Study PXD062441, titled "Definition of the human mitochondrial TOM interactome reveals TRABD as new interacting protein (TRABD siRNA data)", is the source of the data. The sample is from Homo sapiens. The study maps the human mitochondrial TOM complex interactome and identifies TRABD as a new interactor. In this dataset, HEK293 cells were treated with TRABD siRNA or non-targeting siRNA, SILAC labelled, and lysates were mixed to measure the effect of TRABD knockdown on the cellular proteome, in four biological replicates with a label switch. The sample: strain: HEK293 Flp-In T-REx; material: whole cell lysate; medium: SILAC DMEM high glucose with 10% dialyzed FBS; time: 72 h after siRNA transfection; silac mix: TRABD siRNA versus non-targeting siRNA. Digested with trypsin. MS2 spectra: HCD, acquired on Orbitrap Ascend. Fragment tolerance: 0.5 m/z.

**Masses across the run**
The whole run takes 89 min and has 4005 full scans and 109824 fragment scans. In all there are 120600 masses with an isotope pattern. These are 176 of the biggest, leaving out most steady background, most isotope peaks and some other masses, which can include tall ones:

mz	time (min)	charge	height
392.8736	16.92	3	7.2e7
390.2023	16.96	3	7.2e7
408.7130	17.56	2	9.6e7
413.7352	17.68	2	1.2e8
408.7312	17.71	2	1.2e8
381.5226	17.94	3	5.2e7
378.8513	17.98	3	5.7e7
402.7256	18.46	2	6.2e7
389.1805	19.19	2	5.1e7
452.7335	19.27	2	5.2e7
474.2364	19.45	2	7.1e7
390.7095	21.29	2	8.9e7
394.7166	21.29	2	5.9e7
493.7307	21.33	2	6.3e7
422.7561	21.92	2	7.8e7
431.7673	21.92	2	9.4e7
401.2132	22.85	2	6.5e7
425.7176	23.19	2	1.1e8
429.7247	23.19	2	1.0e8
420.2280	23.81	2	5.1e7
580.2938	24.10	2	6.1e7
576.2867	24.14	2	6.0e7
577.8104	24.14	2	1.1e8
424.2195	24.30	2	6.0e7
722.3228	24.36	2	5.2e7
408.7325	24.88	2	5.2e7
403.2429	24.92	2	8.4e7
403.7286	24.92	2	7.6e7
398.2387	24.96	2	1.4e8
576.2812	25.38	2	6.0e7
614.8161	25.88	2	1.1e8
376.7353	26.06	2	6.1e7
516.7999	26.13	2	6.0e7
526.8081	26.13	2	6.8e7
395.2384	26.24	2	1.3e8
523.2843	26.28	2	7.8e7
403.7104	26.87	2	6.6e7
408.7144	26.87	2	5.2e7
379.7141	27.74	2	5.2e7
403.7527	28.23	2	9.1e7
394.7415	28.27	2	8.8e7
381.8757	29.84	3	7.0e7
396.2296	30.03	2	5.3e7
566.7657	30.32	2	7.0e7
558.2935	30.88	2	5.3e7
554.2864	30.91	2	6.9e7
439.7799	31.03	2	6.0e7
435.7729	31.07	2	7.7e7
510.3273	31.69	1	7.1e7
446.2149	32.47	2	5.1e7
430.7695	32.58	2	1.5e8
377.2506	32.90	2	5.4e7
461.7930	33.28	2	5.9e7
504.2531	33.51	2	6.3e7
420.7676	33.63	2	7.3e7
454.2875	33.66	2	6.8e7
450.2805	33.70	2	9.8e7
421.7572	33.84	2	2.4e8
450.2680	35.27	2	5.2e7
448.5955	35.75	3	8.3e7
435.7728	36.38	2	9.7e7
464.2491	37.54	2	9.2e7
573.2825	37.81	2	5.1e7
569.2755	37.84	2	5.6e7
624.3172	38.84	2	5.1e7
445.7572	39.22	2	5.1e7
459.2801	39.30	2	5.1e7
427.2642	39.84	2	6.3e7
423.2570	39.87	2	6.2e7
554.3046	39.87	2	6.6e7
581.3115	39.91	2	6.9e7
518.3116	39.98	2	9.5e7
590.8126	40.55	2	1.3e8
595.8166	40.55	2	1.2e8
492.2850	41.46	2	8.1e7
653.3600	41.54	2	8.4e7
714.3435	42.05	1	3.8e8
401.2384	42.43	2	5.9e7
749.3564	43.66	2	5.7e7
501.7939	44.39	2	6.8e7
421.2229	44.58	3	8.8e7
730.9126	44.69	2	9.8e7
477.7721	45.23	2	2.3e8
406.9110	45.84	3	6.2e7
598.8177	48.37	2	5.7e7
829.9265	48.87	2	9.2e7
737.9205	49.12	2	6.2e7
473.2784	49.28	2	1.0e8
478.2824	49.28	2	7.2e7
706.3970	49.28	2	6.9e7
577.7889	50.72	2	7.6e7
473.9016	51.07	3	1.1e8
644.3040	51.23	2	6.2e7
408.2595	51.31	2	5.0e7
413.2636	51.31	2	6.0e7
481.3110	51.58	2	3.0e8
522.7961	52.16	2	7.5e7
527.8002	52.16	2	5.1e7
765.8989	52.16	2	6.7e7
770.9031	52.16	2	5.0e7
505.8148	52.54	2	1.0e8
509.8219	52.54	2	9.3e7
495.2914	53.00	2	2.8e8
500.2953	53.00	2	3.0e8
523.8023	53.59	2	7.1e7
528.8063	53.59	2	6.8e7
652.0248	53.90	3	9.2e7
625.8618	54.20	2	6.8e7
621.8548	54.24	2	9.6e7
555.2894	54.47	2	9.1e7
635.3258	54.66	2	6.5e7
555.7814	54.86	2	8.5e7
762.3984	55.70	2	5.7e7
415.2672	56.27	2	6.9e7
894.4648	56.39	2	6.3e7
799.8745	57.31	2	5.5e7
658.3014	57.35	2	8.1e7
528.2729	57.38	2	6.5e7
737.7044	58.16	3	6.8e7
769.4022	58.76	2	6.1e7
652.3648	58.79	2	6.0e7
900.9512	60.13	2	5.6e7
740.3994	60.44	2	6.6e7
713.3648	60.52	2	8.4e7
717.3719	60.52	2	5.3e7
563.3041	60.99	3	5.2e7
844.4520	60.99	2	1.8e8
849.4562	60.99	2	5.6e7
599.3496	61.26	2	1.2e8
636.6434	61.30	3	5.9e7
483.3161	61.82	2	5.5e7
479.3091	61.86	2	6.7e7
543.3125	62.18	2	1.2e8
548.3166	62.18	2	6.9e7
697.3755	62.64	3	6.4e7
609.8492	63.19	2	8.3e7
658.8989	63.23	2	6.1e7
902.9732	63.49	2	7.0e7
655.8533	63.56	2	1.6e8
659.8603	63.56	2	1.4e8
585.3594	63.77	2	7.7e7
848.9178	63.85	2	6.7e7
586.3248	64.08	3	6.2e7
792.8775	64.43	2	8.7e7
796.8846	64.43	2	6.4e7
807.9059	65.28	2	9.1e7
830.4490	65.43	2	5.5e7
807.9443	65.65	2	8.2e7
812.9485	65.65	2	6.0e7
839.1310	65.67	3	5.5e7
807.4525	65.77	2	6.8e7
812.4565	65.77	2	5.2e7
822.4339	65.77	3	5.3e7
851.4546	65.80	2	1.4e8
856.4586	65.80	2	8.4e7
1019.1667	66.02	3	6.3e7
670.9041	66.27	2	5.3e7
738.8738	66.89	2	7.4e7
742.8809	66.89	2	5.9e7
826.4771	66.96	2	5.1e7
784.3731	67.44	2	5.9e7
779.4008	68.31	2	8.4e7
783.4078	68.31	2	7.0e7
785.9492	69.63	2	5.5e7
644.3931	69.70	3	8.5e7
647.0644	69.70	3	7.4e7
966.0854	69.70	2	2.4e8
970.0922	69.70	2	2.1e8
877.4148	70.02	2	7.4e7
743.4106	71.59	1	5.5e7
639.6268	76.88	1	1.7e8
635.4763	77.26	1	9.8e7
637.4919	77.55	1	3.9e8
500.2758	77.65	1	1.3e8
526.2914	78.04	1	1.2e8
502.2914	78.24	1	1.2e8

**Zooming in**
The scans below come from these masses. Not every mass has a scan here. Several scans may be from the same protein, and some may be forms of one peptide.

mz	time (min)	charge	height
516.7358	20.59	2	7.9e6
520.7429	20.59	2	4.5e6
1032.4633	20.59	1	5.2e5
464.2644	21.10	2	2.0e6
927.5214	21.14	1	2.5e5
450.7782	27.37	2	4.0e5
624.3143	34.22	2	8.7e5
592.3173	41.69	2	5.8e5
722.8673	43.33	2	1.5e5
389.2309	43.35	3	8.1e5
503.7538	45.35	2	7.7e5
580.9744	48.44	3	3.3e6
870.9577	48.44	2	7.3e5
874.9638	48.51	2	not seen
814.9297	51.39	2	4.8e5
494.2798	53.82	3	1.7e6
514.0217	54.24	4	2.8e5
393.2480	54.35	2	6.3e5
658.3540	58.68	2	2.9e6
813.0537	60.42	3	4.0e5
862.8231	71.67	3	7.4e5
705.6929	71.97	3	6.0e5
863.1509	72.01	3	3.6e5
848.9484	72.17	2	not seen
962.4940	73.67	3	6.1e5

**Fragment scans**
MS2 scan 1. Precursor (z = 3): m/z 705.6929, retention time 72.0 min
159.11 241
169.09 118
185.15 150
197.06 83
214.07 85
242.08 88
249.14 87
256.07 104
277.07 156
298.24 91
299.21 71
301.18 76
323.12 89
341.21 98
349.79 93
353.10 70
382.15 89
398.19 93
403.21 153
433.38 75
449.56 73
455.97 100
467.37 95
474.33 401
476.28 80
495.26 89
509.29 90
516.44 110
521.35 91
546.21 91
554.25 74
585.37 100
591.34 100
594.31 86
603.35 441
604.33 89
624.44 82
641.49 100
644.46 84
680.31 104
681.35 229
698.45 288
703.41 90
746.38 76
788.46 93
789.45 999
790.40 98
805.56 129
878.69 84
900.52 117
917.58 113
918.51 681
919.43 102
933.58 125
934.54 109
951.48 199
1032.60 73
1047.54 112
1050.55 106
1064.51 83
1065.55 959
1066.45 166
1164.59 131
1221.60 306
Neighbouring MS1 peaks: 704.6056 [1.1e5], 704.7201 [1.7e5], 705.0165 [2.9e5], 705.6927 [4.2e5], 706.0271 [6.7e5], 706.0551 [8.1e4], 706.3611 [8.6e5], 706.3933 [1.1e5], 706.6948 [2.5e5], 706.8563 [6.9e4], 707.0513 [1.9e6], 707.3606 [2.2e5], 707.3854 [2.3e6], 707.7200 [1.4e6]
Assignment: QIVWNGPVGVFEWEAFAR[Label:13C(6)15N(4)] (99%)
Protein: Phosphoglycerate kinase 1 (PGK1, P00558)
Fragment ions:
159.11: imm W
185.15: y1
242.08: b2
256.07: y2
341.21: b3
403.21: y3
467.37: b9-H2O++
474.33: y4
476.28: b9++
509.29: b4-H2O
585.37: y5-H2O
603.35: y5
604.33: y5 13C
641.49: b5
680.31: b6-H2O
681.35: b6-NH3
698.45: b6
789.45: y6
790.40: y6 13C
918.51: y7
919.43: y7 13C
951.48: b9
1032.60: b10-H2O
1047.54: y8-H2O
1050.55: b10
1065.55: y8
1066.45: y8 13C
1164.59: y9
1221.60: y10

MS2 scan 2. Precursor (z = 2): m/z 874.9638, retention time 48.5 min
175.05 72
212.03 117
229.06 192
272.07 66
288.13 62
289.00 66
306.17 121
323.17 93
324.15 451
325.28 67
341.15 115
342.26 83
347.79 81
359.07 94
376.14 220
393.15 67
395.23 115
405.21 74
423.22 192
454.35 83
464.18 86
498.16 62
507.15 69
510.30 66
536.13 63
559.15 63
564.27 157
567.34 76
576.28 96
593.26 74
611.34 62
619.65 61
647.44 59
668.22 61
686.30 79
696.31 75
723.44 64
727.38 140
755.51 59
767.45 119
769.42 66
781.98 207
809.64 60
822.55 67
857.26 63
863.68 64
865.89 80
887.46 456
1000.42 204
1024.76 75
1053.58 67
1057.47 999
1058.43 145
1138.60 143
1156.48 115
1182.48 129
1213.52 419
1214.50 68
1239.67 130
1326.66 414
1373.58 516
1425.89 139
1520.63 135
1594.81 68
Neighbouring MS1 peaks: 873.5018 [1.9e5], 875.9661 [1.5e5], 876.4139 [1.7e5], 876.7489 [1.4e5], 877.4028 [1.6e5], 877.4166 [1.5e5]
Assignment: VSHVSTGGGASLELLEGK[Label:13C(6)15N(2)] (99%)
Protein: Phosphoglycerate kinase 1 (PGK1, P00558) (or a close relative)
Fragment ions:
212.03: y2
306.17: b3-H2O
323.17: y3-H2O
324.15: b3
341.15: y3
395.23: a4
405.21: b4-H2O
423.22: b4
454.35: y4
510.30: b5
567.34: y5
593.26: b6-H2O
611.34: b6
668.22: b7
696.31: y6
769.42: b16++
781.98: y16++
809.64: y7
865.89: prec-H2O++
1053.58: b12
1138.60: y12
1182.48: b13
1239.67: y13
1326.66: y14
1425.89: y15
1594.81: b17

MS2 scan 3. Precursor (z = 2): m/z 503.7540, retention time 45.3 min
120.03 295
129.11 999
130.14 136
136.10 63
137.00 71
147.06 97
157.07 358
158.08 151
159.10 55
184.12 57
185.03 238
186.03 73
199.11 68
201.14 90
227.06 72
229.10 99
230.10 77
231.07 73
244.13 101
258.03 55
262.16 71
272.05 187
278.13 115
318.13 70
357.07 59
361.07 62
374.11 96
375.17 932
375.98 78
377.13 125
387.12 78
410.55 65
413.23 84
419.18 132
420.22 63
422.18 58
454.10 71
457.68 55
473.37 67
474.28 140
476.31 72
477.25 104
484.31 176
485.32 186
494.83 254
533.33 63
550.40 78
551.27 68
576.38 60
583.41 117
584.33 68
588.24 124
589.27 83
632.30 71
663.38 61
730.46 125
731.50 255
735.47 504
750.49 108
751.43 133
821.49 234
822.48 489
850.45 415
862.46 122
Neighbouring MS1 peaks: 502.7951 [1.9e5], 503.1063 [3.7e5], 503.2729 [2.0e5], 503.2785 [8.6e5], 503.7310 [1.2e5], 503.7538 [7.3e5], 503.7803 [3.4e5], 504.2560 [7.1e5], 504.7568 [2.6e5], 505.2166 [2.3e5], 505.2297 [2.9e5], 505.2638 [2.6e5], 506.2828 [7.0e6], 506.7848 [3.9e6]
Assignment: [Carbamidomethyl]-VDFNVPMK (90%)
Protein: Phosphoglycerate kinase 1 (PGK1, P00558) (or a close relative)
Fragment ions:
120.03: imm F
129.11: a1
147.06: y1
157.07: b1
244.13: a2
272.05: b2
278.13: y2
375.17: y3
375.98: y3 13C
419.18: b3
474.28: y4
494.83: prec-H2O++
533.33: b4
588.24: y5
632.30: b5
735.47: y6
850.45: y7

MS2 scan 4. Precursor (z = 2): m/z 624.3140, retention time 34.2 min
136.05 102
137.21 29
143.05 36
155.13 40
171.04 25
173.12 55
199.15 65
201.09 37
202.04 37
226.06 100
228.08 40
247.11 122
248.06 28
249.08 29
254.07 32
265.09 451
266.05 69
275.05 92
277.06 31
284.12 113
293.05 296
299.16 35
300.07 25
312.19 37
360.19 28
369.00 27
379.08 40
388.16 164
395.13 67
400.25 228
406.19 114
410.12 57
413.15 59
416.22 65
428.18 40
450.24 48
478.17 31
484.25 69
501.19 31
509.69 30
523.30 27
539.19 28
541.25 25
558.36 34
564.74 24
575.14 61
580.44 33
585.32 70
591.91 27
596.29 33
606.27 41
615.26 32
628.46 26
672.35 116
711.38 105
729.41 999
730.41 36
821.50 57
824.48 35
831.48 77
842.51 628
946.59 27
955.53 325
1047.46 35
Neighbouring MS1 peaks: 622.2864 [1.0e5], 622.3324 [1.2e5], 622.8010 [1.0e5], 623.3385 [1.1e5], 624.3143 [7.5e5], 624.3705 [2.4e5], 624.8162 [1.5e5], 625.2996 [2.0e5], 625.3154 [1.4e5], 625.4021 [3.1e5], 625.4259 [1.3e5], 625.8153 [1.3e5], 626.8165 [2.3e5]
Assignment: EYLLGSTAEEK[Label:13C(6)15N(2)] (99%)
Protein: Eukaryotic translation elongation factor 1 epsilon-1 (EEF1E1, O43324)
Fragment ions:
136.05: imm Y
155.13: y1
265.09: a2
275.05: b2-H2O
284.12: y2
293.05: b2
388.16: b3-H2O
395.13: y3-H2O
406.19: b3
413.15: y3
484.25: y4
501.19: b4-H2O
558.36: b5-H2O
585.32: y5
672.35: y6
711.38: y7-H2O
729.41: y7
730.41: y7 13C
824.48: y8-H2O
842.51: y8
955.53: y9

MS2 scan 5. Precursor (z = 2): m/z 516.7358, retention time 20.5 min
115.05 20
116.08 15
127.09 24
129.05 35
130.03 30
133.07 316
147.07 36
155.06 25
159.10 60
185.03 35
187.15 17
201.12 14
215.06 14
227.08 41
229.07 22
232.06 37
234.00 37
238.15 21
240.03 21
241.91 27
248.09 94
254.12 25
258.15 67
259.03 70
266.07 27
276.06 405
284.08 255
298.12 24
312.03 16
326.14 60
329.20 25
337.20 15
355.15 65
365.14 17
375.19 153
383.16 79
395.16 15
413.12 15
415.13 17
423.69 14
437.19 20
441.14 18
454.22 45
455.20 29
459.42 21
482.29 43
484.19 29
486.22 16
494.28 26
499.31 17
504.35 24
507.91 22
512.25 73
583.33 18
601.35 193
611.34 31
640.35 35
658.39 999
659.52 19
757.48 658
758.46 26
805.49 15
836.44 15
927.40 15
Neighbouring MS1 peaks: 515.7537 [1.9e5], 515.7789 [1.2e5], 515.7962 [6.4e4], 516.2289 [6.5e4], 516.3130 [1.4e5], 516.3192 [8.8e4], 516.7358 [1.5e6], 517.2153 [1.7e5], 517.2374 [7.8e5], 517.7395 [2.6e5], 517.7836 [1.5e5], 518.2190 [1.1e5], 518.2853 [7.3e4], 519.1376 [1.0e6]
Assignment: DC[Carbamidomethyl]VGPEVEK (99%)
Protein: Phosphoglycerate kinase 1 (PGK1, P00558)
Fragment ions:
129.05: y1-H2O
147.07: y1
248.09: a2
276.06: b2 or y2
375.19: b3 or y3
459.42: y8++
504.35: y4
507.91: prec-H2O++
601.35: y5
658.39: y6
659.52: y6 13C
757.48: y7
758.46: y7 13C

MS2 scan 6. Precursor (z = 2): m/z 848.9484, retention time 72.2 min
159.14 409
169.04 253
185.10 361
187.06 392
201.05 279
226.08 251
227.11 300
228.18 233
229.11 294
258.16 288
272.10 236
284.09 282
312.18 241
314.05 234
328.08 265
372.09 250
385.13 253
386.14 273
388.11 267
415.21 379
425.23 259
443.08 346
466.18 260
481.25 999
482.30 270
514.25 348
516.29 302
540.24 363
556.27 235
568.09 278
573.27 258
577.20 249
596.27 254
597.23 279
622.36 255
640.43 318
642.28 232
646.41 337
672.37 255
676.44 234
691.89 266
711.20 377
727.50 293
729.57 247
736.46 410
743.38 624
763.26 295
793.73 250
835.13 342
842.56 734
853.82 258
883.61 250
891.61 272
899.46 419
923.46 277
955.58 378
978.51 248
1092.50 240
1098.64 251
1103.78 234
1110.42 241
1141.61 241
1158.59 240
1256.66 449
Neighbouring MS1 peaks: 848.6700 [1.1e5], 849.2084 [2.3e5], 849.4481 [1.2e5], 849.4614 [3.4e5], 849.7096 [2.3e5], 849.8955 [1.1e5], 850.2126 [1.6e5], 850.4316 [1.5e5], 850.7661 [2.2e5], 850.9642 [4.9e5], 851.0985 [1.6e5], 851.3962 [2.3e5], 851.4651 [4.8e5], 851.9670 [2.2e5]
Assignment: IDVIDWLVFDPAQR[Label:13C(6)15N(4)] (99%)
Protein: Nuclear pore complex protein Nup107 (NUP107, P57740)
Fragment ions:
159.14: imm W
185.10: y1
201.05: a2
229.11: b2
328.08: b3
481.25: y4
482.30: y4 13C
556.27: b5
596.27: y5
743.38: y6
842.56: y7
955.58: y8
1141.61: y9
1256.66: y10

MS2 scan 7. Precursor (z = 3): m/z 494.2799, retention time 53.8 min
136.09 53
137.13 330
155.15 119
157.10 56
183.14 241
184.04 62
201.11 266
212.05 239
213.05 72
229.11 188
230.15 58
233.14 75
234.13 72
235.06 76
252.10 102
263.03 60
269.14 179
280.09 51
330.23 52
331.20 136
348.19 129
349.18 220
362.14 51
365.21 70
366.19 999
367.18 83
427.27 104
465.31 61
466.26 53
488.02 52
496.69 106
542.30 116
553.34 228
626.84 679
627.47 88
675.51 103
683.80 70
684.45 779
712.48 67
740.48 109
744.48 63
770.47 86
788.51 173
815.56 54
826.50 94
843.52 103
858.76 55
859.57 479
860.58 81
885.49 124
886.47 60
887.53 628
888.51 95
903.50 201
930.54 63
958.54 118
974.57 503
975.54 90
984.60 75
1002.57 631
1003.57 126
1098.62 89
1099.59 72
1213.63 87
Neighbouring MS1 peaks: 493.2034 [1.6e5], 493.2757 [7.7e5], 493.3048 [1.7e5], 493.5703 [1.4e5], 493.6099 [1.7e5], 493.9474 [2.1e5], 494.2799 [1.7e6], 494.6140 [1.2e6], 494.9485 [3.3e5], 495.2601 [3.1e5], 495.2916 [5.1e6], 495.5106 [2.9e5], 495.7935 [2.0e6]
Assignment: LDFLR[Label:13C(6)15N(4)]PYTVPNK[Label:13C(6)15N(2)] (99%)
Protein: Proteasome subunit beta type-7 (PSMB7, Q99436)
Fragment ions:
136.09: imm Y
137.13: y1-H2O
155.15: y1
201.11: a2
229.11: b2
233.14: y4++
252.10: y2-NH3
269.14: y2
348.19: a3 or y3-H2O
349.18: y3-NH3
365.21: y6++
366.19: y3
367.18: y3 13C
465.31: y4
496.69: y8++
553.34: y9++
626.84: y10++
675.51: y11-H2O++
684.45: y11++
826.50: y7

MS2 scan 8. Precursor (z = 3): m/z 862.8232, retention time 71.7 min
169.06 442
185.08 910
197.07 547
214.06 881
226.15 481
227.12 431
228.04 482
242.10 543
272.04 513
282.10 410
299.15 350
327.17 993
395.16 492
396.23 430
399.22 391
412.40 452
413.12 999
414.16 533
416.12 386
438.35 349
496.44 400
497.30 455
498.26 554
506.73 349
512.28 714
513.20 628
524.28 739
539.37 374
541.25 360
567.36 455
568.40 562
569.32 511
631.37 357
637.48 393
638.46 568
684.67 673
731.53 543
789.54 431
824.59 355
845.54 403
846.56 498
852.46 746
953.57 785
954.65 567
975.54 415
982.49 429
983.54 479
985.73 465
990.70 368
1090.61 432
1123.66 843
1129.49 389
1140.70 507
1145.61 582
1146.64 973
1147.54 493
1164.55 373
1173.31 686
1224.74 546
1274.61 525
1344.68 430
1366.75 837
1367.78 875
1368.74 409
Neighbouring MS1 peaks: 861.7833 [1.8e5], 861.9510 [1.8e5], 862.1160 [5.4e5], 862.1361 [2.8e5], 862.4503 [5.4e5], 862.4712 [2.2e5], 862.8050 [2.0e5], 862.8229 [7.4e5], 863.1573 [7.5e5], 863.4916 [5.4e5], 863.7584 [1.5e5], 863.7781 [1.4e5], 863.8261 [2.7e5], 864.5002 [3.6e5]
Assignment: QIPVLQTNNGPSLTGLTTIAAHLVK (95%)
Protein: Eukaryotic translation elongation factor 1 epsilon-1 (EEF1E1, O43324)
Fragment ions:
214.06: a2
242.10: b2
438.35: b4
496.44: y4
567.36: y5
638.46: y6
852.46: y8
953.57: y9
975.54: b19++
1123.66: y11
1173.31: y23++
1224.74: y12

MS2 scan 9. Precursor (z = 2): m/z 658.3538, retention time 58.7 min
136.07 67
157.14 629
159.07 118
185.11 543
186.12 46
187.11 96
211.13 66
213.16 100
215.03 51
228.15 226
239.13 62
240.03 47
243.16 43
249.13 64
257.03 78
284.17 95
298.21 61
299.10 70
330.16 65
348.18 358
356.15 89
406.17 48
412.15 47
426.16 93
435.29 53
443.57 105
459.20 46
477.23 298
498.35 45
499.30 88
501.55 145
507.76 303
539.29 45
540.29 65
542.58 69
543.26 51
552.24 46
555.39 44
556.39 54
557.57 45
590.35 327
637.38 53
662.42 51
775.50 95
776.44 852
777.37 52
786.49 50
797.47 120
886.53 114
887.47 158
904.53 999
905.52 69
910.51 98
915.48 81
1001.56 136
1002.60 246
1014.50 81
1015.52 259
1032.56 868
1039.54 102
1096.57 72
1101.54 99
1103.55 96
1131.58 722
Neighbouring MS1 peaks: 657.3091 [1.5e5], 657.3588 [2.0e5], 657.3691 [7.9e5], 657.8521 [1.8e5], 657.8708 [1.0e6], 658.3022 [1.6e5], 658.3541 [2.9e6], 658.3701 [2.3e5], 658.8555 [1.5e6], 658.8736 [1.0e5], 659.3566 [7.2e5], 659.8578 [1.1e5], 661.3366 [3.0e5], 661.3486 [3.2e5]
Assignment: AIVQQWLEYR[Label:13C(6)15N(4)] (99%)
Protein: Eukaryotic translation elongation factor 1 epsilon-1 (EEF1E1, O43324)
Fragment ions:
136.07: imm Y
157.14: a2
159.07: imm W
185.11: y1 or b2
284.17: b3
330.16: y2-H2O
348.18: y2
412.15: b4
459.20: y3-H2O
477.23: y3
507.76: y7-H2O++
540.29: b5
590.35: y4
776.44: y5
777.37: y5 13C
886.53: y6-H2O
887.47: y6-NH3
904.53: y6
905.52: y6 13C
1014.50: y7-H2O
1015.52: y7-NH3
1032.56: y7
1103.55: a9
1131.58: y8

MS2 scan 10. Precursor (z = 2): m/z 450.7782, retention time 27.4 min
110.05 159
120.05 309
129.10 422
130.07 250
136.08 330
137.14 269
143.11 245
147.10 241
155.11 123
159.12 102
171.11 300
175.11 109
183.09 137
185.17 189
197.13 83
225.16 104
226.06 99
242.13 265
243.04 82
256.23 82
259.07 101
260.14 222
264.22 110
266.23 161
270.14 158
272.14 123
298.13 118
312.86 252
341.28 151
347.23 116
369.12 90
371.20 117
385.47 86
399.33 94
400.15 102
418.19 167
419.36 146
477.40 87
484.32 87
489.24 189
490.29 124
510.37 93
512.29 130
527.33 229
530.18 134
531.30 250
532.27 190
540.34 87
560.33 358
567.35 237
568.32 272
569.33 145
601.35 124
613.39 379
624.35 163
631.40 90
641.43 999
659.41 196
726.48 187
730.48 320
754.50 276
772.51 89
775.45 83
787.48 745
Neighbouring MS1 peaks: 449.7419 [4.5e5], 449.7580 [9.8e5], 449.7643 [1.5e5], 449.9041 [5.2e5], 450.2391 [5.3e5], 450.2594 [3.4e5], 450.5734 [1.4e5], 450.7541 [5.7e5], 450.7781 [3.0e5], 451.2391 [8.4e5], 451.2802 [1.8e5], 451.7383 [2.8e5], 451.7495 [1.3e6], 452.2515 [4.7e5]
Assignment: IREIELK (80%) or QIEAKALK (15%)
Fragment ions (top candidate):
129.10: y1-H2O
147.10: y1
242.13: a2 or y2-H2O
260.14: y2
270.14: b2
371.20: a3 or y3-H2O
399.33: b3
484.32: y4-H2O or a4
512.29: b4
624.35: b5-NH3
631.40: y5
641.43: b5
754.50: b6
787.48: y6

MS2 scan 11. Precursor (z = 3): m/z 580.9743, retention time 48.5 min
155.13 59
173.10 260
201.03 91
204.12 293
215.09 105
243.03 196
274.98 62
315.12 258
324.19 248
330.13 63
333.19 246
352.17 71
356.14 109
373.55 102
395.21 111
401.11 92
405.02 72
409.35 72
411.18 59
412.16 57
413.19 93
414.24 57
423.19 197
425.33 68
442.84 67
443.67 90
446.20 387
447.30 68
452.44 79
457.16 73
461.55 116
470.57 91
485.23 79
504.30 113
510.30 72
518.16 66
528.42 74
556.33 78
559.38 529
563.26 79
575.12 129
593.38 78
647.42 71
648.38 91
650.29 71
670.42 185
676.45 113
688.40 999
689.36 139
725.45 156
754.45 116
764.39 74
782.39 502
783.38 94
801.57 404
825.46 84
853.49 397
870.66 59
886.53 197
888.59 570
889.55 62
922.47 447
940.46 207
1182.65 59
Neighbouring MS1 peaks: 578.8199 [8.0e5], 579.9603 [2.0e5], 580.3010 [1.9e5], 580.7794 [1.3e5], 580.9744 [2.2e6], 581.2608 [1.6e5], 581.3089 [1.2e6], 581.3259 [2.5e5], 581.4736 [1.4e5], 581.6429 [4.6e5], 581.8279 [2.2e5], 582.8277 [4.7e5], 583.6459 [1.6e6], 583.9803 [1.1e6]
Against scan 2, this peptide measures about 8.01 Da lighter. Recurring here: scan 2's b3, b4, b5 and b13. Shifted by that mass: that scan's y2 to 204.12, y3 to 333.19, y4 to 446.20, y5 to 559.38, y6 to 688.40.
Assignment: VSHVSTGGGASLELLEGK (99%)
Protein: Phosphoglycerate kinase 1 (PGK1, P00558) (or a close relative)
Fragment ions:
204.12: y2
315.12: y3-H2O
324.19: b3
333.19: y3
395.21: a4
423.19: b4
446.20: y4
447.30: y4 13C
510.30: b5
528.42: y11-H2O++
559.38: y5
575.12: prec-H2O+++
593.38: b6-H2O
648.38: b14++
650.29: b7-H2O
670.42: y6-H2O
688.40: y6
689.36: y6 13C
725.45: b8
764.39: b9-H2O
782.39: b9
783.38: b9 13C
801.57: y7
853.49: b10
888.59: y8
889.55: y8 13C
922.47: b11-H2O
940.46: b11
1182.65: b13

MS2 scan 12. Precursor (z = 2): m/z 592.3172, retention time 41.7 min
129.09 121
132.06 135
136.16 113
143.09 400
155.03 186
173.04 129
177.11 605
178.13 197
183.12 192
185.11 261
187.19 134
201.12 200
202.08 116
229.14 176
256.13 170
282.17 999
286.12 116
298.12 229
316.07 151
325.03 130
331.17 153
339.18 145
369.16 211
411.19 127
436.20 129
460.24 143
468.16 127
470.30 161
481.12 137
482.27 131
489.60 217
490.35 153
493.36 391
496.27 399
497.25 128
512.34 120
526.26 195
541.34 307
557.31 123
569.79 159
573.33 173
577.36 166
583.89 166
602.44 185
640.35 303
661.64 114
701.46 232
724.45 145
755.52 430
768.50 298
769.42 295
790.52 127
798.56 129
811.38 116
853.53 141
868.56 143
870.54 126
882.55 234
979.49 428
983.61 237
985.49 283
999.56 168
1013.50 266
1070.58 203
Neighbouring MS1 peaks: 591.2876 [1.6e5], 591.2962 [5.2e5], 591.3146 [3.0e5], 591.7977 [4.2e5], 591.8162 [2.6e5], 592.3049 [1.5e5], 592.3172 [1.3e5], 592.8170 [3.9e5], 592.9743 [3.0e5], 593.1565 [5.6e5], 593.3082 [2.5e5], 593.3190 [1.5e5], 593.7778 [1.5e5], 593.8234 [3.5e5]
Assignment: EADLDVATITK[Label:13C(6)15N(2)] (99%)
Protein: Nuclear pore complex protein Nup107 (NUP107, P57740)
Fragment ions:
155.03: y1
173.04: a2
183.12: b2-H2O
201.12: b2
256.13: y2
298.12: b3-H2O
316.07: b3
369.16: y3
411.19: b4-H2O
470.30: y4
526.26: b5-H2O
541.34: y5
640.35: y6
755.52: y7
868.56: y8
983.61: y9

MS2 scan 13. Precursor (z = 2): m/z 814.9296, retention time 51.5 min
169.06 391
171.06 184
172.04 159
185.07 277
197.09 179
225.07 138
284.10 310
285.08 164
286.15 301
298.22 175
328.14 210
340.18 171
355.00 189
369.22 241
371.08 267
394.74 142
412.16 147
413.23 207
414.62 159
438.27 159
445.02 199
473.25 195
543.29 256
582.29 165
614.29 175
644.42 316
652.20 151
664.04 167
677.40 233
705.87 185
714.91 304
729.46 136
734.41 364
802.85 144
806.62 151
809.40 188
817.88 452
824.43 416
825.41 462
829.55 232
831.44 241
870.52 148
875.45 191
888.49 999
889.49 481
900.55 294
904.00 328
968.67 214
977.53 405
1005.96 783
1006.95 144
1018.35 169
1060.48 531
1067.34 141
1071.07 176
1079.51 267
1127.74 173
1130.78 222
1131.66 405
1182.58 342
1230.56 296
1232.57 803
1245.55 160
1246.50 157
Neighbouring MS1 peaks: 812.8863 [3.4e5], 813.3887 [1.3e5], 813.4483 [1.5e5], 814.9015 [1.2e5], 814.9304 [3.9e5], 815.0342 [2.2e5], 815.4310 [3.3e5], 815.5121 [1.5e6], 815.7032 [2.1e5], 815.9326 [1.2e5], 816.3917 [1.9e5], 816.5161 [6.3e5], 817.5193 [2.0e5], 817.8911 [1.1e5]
Assignment: LSPVTAC[Carbamidomethyl]AGQTLQFK[Label:13C(6)15N(2)] (99%)
Protein: NHL repeat-containing protein 2 (NHLRC2, Q8NBF2)
Fragment ions:
284.10: y2-H2O
298.22: b3
369.22: a4
412.16: y3-H2O
413.23: y3-NH3
543.29: y4
644.42: y5
714.91: y13++
729.46: b7
829.55: y7
900.55: y8
1060.48: y9
1131.66: y10
1182.58: b12-NH3
1232.57: y11

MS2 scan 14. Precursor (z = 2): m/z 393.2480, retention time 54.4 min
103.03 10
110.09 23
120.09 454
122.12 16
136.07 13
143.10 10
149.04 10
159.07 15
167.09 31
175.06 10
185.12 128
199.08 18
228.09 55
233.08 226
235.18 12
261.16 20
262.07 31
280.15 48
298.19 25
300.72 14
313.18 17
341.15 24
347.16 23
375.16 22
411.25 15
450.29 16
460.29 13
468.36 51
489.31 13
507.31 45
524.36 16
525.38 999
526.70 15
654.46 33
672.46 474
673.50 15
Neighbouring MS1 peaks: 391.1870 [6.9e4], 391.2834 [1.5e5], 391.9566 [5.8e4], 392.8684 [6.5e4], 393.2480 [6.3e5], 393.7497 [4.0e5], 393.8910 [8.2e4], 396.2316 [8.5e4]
Assignment: LFGGLLR[Label:13C(6)15N(4)] (99%)
Protein: Cartilage-associated protein (CRTAP, O75718)
Fragment ions:
120.09: imm F
167.09: y1-H2O
185.12: y1
233.08: a2
280.15: y2-H2O
298.19: y2
347.16: a4
375.16: b4
468.36: y4
507.31: y5-H2O
525.38: y5
654.46: y6-H2O
672.46: y6
673.50: y6 13C

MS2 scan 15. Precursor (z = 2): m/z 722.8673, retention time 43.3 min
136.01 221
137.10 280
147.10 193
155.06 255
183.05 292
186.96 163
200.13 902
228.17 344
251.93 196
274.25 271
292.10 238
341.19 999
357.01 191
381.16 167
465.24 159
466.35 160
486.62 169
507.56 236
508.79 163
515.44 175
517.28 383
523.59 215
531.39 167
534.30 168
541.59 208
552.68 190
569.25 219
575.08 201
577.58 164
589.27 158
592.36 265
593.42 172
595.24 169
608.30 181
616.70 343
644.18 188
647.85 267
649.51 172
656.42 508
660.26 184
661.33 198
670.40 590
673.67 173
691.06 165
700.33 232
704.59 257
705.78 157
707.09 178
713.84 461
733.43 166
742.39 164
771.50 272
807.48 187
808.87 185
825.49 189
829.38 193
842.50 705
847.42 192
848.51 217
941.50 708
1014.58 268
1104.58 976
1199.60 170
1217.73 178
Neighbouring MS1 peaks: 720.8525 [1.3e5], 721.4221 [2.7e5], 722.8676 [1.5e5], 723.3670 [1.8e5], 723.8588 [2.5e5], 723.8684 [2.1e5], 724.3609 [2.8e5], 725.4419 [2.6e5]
Assignment: NLLYVADSYNHK[Label:13C(6)15N(2)] (99%)
Protein: NHL repeat-containing protein 2 (NHLRC2, Q8NBF2)
Fragment ions:
136.01: imm Y
137.10: y1-H2O
155.06: y1
200.13: a2
228.17: b2
274.25: y2-H2O
292.10: y2
341.19: b3
569.25: y4
656.42: y5
713.84: prec-H2O++
771.50: y6 or b7-H2O
825.49: y7-NH3
842.50: y7
941.50: y8
1104.58: y9
1199.60: y10-H2O
1217.73: y10

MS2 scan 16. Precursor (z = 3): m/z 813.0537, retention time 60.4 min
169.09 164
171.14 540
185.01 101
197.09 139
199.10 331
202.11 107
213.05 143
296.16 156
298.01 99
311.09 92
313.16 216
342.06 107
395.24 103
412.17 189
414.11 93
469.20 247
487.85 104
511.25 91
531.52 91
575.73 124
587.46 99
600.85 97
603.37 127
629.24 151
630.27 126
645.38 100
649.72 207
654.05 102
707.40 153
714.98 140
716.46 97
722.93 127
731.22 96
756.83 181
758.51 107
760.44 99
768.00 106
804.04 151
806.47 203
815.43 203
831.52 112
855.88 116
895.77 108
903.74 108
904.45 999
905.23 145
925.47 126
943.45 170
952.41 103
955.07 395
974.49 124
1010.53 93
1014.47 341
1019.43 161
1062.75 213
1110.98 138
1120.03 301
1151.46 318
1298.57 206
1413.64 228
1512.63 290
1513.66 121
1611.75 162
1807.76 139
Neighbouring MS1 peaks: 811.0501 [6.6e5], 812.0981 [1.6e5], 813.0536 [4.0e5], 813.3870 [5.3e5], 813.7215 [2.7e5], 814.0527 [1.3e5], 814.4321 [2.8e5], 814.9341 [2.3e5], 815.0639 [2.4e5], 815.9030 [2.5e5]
Assignment: VVNSETPVVVDFHAQWC[Carbamidomethyl]GPC[Carbamidomethyl]K[Label:13C(6)15N(2)] (99%)
Protein: Thioredoxin, mitochondrial (TXN2, Q99757)
Fragment ions:
171.14: a2
199.10: b2
296.16: b3-NH3
313.16: b3
395.24: y3-NH3
412.17: y3
469.20: y4
511.25: b5-H2O
603.37: y15+++
629.24: y5
649.72: y10++
707.40: y11++
756.83: y12++
806.47: y13++
815.43: y6
855.88: y14++
904.45: y15++
925.47: b9
943.45: y7
955.07: y16++
1010.53: y17-H2O++
1014.47: y8
1019.43: y17++
1110.98: y19-H2O++
1120.03: y19++
1151.46: y9
1298.57: y10
1413.64: y11
1512.63: y12
1513.66: y12 13C
1611.75: y13
1807.76: y15

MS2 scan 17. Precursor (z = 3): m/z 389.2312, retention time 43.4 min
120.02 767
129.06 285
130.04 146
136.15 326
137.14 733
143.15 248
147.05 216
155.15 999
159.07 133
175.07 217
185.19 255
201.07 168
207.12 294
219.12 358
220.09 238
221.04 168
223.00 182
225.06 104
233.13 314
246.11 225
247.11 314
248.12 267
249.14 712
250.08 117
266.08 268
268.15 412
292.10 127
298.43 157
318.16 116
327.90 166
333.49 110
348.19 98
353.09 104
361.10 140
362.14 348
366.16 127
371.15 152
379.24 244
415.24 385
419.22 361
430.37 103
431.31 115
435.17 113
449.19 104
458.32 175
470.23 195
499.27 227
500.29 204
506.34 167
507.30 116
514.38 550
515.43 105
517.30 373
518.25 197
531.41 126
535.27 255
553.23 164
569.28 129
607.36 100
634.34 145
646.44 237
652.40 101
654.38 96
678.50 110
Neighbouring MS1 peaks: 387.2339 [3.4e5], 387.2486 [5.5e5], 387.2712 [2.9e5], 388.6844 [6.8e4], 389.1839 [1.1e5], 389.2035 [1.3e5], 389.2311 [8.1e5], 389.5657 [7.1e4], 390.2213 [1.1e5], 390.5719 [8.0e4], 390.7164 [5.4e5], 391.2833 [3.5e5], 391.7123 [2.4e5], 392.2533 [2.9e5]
Assignment: QHLSSVVFIK[Label:13C(6)15N(2)] (99%)
Protein: Eukaryotic translation elongation factor 1 epsilon-1 (EEF1E1, O43324)
Fragment ions:
120.02: imm F
137.14: y1-H2O
155.15: y1
249.14: b2-NH3
266.08: b2
268.15: y2
362.14: b3-NH3
379.24: b3
415.24: y3
449.19: b4-NH3
506.34: b9++
514.38: y4
515.43: y4 13C
535.27: b5-H2O
553.23: b5
634.34: b6-H2O
652.40: b6

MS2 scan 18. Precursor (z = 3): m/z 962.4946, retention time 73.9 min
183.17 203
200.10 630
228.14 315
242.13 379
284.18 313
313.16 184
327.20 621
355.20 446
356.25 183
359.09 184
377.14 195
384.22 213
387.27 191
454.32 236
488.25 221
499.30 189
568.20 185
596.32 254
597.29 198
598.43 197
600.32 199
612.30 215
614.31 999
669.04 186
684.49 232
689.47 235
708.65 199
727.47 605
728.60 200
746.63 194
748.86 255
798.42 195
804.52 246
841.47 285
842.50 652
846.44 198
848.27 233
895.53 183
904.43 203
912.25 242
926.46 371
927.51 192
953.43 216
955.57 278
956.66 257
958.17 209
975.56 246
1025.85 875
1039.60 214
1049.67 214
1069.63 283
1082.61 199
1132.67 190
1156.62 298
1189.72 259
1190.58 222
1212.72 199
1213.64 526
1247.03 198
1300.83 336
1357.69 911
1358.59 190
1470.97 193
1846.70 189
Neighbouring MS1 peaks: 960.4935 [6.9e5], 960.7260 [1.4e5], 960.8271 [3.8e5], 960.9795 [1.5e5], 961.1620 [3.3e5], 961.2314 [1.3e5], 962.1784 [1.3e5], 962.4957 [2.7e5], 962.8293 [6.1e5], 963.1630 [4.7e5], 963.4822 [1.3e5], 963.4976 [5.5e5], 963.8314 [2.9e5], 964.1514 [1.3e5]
Assignment: NLVSEAIAAGIFNDLGSGSNIDLC[Carbamidomethyl]VISK[Label:13C(6)15N(2)] (98%)
Protein: Proteasome subunit beta type-7 (PSMB7, Q99436)
Fragment ions:
200.10: a2
228.14: b2
242.13: y2
327.20: b3
355.20: y3
454.32: y4
596.32: b6-H2O or y5-H2O
614.31: y5 or b6
708.65: b14++
727.47: y6
728.60: y6 13C
798.42: b8
841.47: a9 or y16-H2O++
842.50: y7
926.46: b10
927.51: b10 13C
955.57: y8
1039.60: b11
1069.63: y9
1156.62: y10
1213.64: y11
1300.83: b13 or y12
1357.69: y13
1358.59: y13 13C

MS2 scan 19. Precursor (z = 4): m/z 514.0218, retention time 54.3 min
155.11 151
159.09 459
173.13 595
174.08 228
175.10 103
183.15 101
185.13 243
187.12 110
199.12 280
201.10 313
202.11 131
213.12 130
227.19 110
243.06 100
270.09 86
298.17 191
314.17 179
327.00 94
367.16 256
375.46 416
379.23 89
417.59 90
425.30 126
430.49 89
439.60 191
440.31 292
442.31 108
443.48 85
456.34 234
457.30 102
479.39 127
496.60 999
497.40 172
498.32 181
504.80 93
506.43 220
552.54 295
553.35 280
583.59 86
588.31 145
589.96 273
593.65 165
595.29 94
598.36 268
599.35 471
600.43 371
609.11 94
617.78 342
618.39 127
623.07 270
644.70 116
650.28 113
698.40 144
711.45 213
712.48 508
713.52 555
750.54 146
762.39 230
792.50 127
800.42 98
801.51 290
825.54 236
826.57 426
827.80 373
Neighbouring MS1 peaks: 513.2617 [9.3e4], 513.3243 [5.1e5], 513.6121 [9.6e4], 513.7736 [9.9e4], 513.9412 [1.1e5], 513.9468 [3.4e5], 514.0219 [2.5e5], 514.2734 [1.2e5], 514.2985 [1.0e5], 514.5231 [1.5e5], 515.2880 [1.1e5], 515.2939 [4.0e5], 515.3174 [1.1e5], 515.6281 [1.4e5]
Assignment: SVVLMSHLGR[Label:13C(6)15N(4)]PDGVPMPDK[Label:13C(6)15N(2)] (99%)
Protein: Phosphoglycerate kinase 1 (PGK1, P00558)
Fragment ions:
155.11: y1
159.09: a2
187.12: b2
270.09: y2
367.16: y3
498.32: y4
595.29: y5
599.35: b6-H2O
650.28: y12++ or y18-H2O+++
762.39: y14++

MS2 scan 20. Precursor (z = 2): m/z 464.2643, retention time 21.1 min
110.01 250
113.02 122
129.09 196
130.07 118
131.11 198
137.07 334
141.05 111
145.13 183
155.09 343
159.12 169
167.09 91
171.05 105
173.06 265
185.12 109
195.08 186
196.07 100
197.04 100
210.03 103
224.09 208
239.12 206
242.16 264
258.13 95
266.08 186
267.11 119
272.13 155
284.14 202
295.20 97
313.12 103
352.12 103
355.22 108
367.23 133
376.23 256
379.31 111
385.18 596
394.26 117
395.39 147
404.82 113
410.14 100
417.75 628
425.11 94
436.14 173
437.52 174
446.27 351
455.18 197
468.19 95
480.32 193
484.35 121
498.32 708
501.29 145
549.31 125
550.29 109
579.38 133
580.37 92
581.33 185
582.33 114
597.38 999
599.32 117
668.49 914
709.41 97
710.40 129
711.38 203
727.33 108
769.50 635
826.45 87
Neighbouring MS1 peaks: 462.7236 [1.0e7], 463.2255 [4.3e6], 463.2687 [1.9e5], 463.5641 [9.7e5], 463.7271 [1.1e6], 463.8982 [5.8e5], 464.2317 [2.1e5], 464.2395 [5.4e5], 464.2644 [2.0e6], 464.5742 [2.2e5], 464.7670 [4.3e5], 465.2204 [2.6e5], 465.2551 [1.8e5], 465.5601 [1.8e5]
Assignment: GTTAVLTEK[Label:13C(6)15N(2)] (99%)
Protein: Proteasome subunit beta type-7 (PSMB7, Q99436)
Fragment ions:
131.11: a2
137.07: y1-H2O
141.05: b2-H2O
155.09: y1
159.12: b2
242.16: b3-H2O
284.14: y2
313.12: b4-H2O
367.23: y3-H2O
385.18: y3
455.18: prec-H2O++
480.32: y4-H2O
498.32: y4
579.38: y5-H2O
597.38: y5
668.49: y6
769.50: y7

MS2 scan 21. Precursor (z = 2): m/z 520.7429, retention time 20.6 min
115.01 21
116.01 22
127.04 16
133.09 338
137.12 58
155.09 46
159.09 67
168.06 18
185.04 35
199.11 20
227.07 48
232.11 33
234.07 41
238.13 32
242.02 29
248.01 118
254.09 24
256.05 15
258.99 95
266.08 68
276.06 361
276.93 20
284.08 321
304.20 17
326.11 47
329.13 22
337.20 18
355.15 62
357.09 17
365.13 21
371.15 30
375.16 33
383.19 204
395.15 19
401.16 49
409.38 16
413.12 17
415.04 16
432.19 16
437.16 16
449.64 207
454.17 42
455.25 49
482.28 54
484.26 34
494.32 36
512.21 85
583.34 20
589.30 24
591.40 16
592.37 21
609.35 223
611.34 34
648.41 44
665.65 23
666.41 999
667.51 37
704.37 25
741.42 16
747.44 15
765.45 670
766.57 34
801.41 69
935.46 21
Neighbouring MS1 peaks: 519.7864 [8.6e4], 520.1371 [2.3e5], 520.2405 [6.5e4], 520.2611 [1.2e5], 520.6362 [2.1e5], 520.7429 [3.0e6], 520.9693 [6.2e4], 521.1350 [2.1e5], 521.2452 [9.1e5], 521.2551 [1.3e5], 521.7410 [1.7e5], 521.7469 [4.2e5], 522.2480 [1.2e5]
Against scan 5, the neutral mass is about 8.01 Da heavier. Moved by the same mass: that scan's y1 to 155.09, y5 to 609.35, y6 to 666.41, y7 to 765.45.
Assignment: DC[Carbamidomethyl]VGPEVEK[Label:13C(6)15N(2)] (99%)
Protein: Phosphoglycerate kinase 1 (PGK1, P00558)
Fragment ions:
137.12: y1-H2O
155.09: y1
248.01: a2
258.99: b2-NH3
266.08: y2-H2O
276.06: b2
284.08: y2
365.13: y3-H2O
375.16: b3
383.19: y3
494.32: y4-H2O
592.37: y5-NH3
609.35: y5
648.41: y6-H2O
666.41: y6
667.51: y6 13C
765.45: y7
766.57: y7 13C

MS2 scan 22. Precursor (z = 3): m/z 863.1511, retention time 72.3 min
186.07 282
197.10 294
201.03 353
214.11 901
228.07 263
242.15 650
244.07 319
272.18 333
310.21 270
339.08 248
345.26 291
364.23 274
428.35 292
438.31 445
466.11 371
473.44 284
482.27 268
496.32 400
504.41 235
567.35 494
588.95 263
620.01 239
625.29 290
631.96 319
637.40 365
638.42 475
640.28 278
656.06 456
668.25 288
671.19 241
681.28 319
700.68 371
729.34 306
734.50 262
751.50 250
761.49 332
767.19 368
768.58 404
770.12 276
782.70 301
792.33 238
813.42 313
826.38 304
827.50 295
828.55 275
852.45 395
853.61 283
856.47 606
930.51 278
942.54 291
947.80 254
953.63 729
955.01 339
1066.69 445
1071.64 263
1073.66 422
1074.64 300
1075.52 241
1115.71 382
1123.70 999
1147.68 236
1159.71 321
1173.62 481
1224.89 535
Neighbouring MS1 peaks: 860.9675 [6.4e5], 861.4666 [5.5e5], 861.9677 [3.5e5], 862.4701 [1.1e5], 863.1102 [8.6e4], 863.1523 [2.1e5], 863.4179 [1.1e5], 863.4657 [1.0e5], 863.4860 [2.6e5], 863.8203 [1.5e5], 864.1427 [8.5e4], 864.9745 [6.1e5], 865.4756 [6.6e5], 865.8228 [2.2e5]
Against scan 8, the neutral mass is about 0.98 Da heavier. Recurring here: scan 8's y4, y5, y6, y8, y9, y11, y12 and y23++.
Assignment: QIPVLQTNN[Deamidated]GPSLTGLTTIAAHLVK (80%) or QIPVLQTN[Deamidated]NGPSLTGLTTIAAHLVK (20%)
Protein: Eukaryotic translation elongation factor 1 epsilon-1 (EEF1E1, O43324)
Fragment ions (top candidate):
214.11: a2
242.15: b2
339.08: b3
438.31: b4
496.32: y4
567.35: y5
637.40: y19+++
638.42: y6
734.50: y7-NH3
751.50: y7
761.49: y15++ or b15++
852.45: y8
953.63: y9
955.01: y19++
1066.69: y10
1123.70: y11
1173.62: y23++
1224.89: y12

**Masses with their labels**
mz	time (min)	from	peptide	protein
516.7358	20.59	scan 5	DC[Carbamidomethyl]VGPEVEK	PGK1
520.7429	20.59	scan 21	DC[Carbamidomethyl]VGPEVEK[Label:13C(6)15N(2)]	PGK1
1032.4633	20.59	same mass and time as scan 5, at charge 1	DC[Carbamidomethyl]VGPEVEK	PGK1
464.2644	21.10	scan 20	GTTAVLTEK[Label:13C(6)15N(2)]	PSMB7
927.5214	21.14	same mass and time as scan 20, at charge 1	GTTAVLTEK[Label:13C(6)15N(2)]	PSMB7
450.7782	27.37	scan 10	IREIELK (uncertain)	-
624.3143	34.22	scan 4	EYLLGSTAEEK[Label:13C(6)15N(2)]	EEF1E1
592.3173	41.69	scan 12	EADLDVATITK[Label:13C(6)15N(2)]	NUP107
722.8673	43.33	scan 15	NLLYVADSYNHK[Label:13C(6)15N(2)]	NHLRC2
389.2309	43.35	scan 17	QHLSSVVFIK[Label:13C(6)15N(2)]	EEF1E1
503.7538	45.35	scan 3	[Carbamidomethyl]-VDFNVPMK	PGK1 (or a close relative)
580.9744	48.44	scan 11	VSHVSTGGGASLELLEGK	PGK1 (or a close relative)
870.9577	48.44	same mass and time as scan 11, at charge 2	VSHVSTGGGASLELLEGK	PGK1 (or a close relative)
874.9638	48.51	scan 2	VSHVSTGGGASLELLEGK[Label:13C(6)15N(2)]	PGK1 (or a close relative)
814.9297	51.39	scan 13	LSPVTAC[Carbamidomethyl]AGQTLQFK[Label:13C(6)15N(2)]	NHLRC2
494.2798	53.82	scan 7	LDFLR[Label:13C(6)15N(4)]PYTVPNK[Label:13C(6)15N(2)]	PSMB7
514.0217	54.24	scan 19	SVVLMSHLGR[Label:13C(6)15N(4)]PDGVPMPDK[Label:13C(6)15N(2)]	PGK1
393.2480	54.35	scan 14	LFGGLLR[Label:13C(6)15N(4)]	CRTAP
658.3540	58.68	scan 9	AIVQQWLEYR[Label:13C(6)15N(4)]	EEF1E1
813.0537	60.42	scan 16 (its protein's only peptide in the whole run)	VVNSETPVVVDFHAQWC[Carbamidomethyl]GPC[Carbamidomethyl]K[Label:13C(6)15N(2)]	TXN2 (rests on one peptide)
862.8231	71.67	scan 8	QIPVLQTNNGPSLTGLTTIAAHLVK	EEF1E1
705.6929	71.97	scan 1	QIVWNGPVGVFEWEAFAR[Label:13C(6)15N(4)]	PGK1
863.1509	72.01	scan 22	QIPVLQTNN[Deamidated]GPSLTGLTTIAAHLVK (site uncertain)	EEF1E1
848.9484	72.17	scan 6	IDVIDWLVFDPAQR[Label:13C(6)15N(4)]	NUP107
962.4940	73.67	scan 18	NLVSEAIAAGIFNDLGSGSNIDLC[Carbamidomethyl]VISK[Label:13C(6)15N(2)]	PSMB7

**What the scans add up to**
- Scans 1, 2, 3, 5, 11, 19 and 21: 5 peptides of Phosphoglycerate kinase 1 (PGK1, P00558). These scans cover residues 23-30, 57-75, 98-106, 333-350 and 389-406 of its 417 residues. 2 of the peptides could also come from a close relative.
- Scans 4, 8, 9, 17 and 22: 4 peptides of Eukaryotic translation elongation factor 1 epsilon-1 (EEF1E1, O43324). These scans cover residues 29-53, 58-78 and 157-166 of its 174 residues.
- Scans 6 and 12: 2 peptides of Nuclear pore complex protein Nup107 (NUP107, P57740). These scans cover residues 627-637 and 672-685 of its 925 residues.
- Scans 7, 18 and 20: 3 peptides of Proteasome subunit beta type-7 (PSMB7, Q99436). These scans cover residues 196-223, 226-237 and 250-258 of its 277 residues.
- Scans 13 and 15: 2 peptides of NHL repeat-containing protein 2 (NHLRC2, Q8NBF2). These scans cover residues 487-498 and 603-617 of its 726 residues.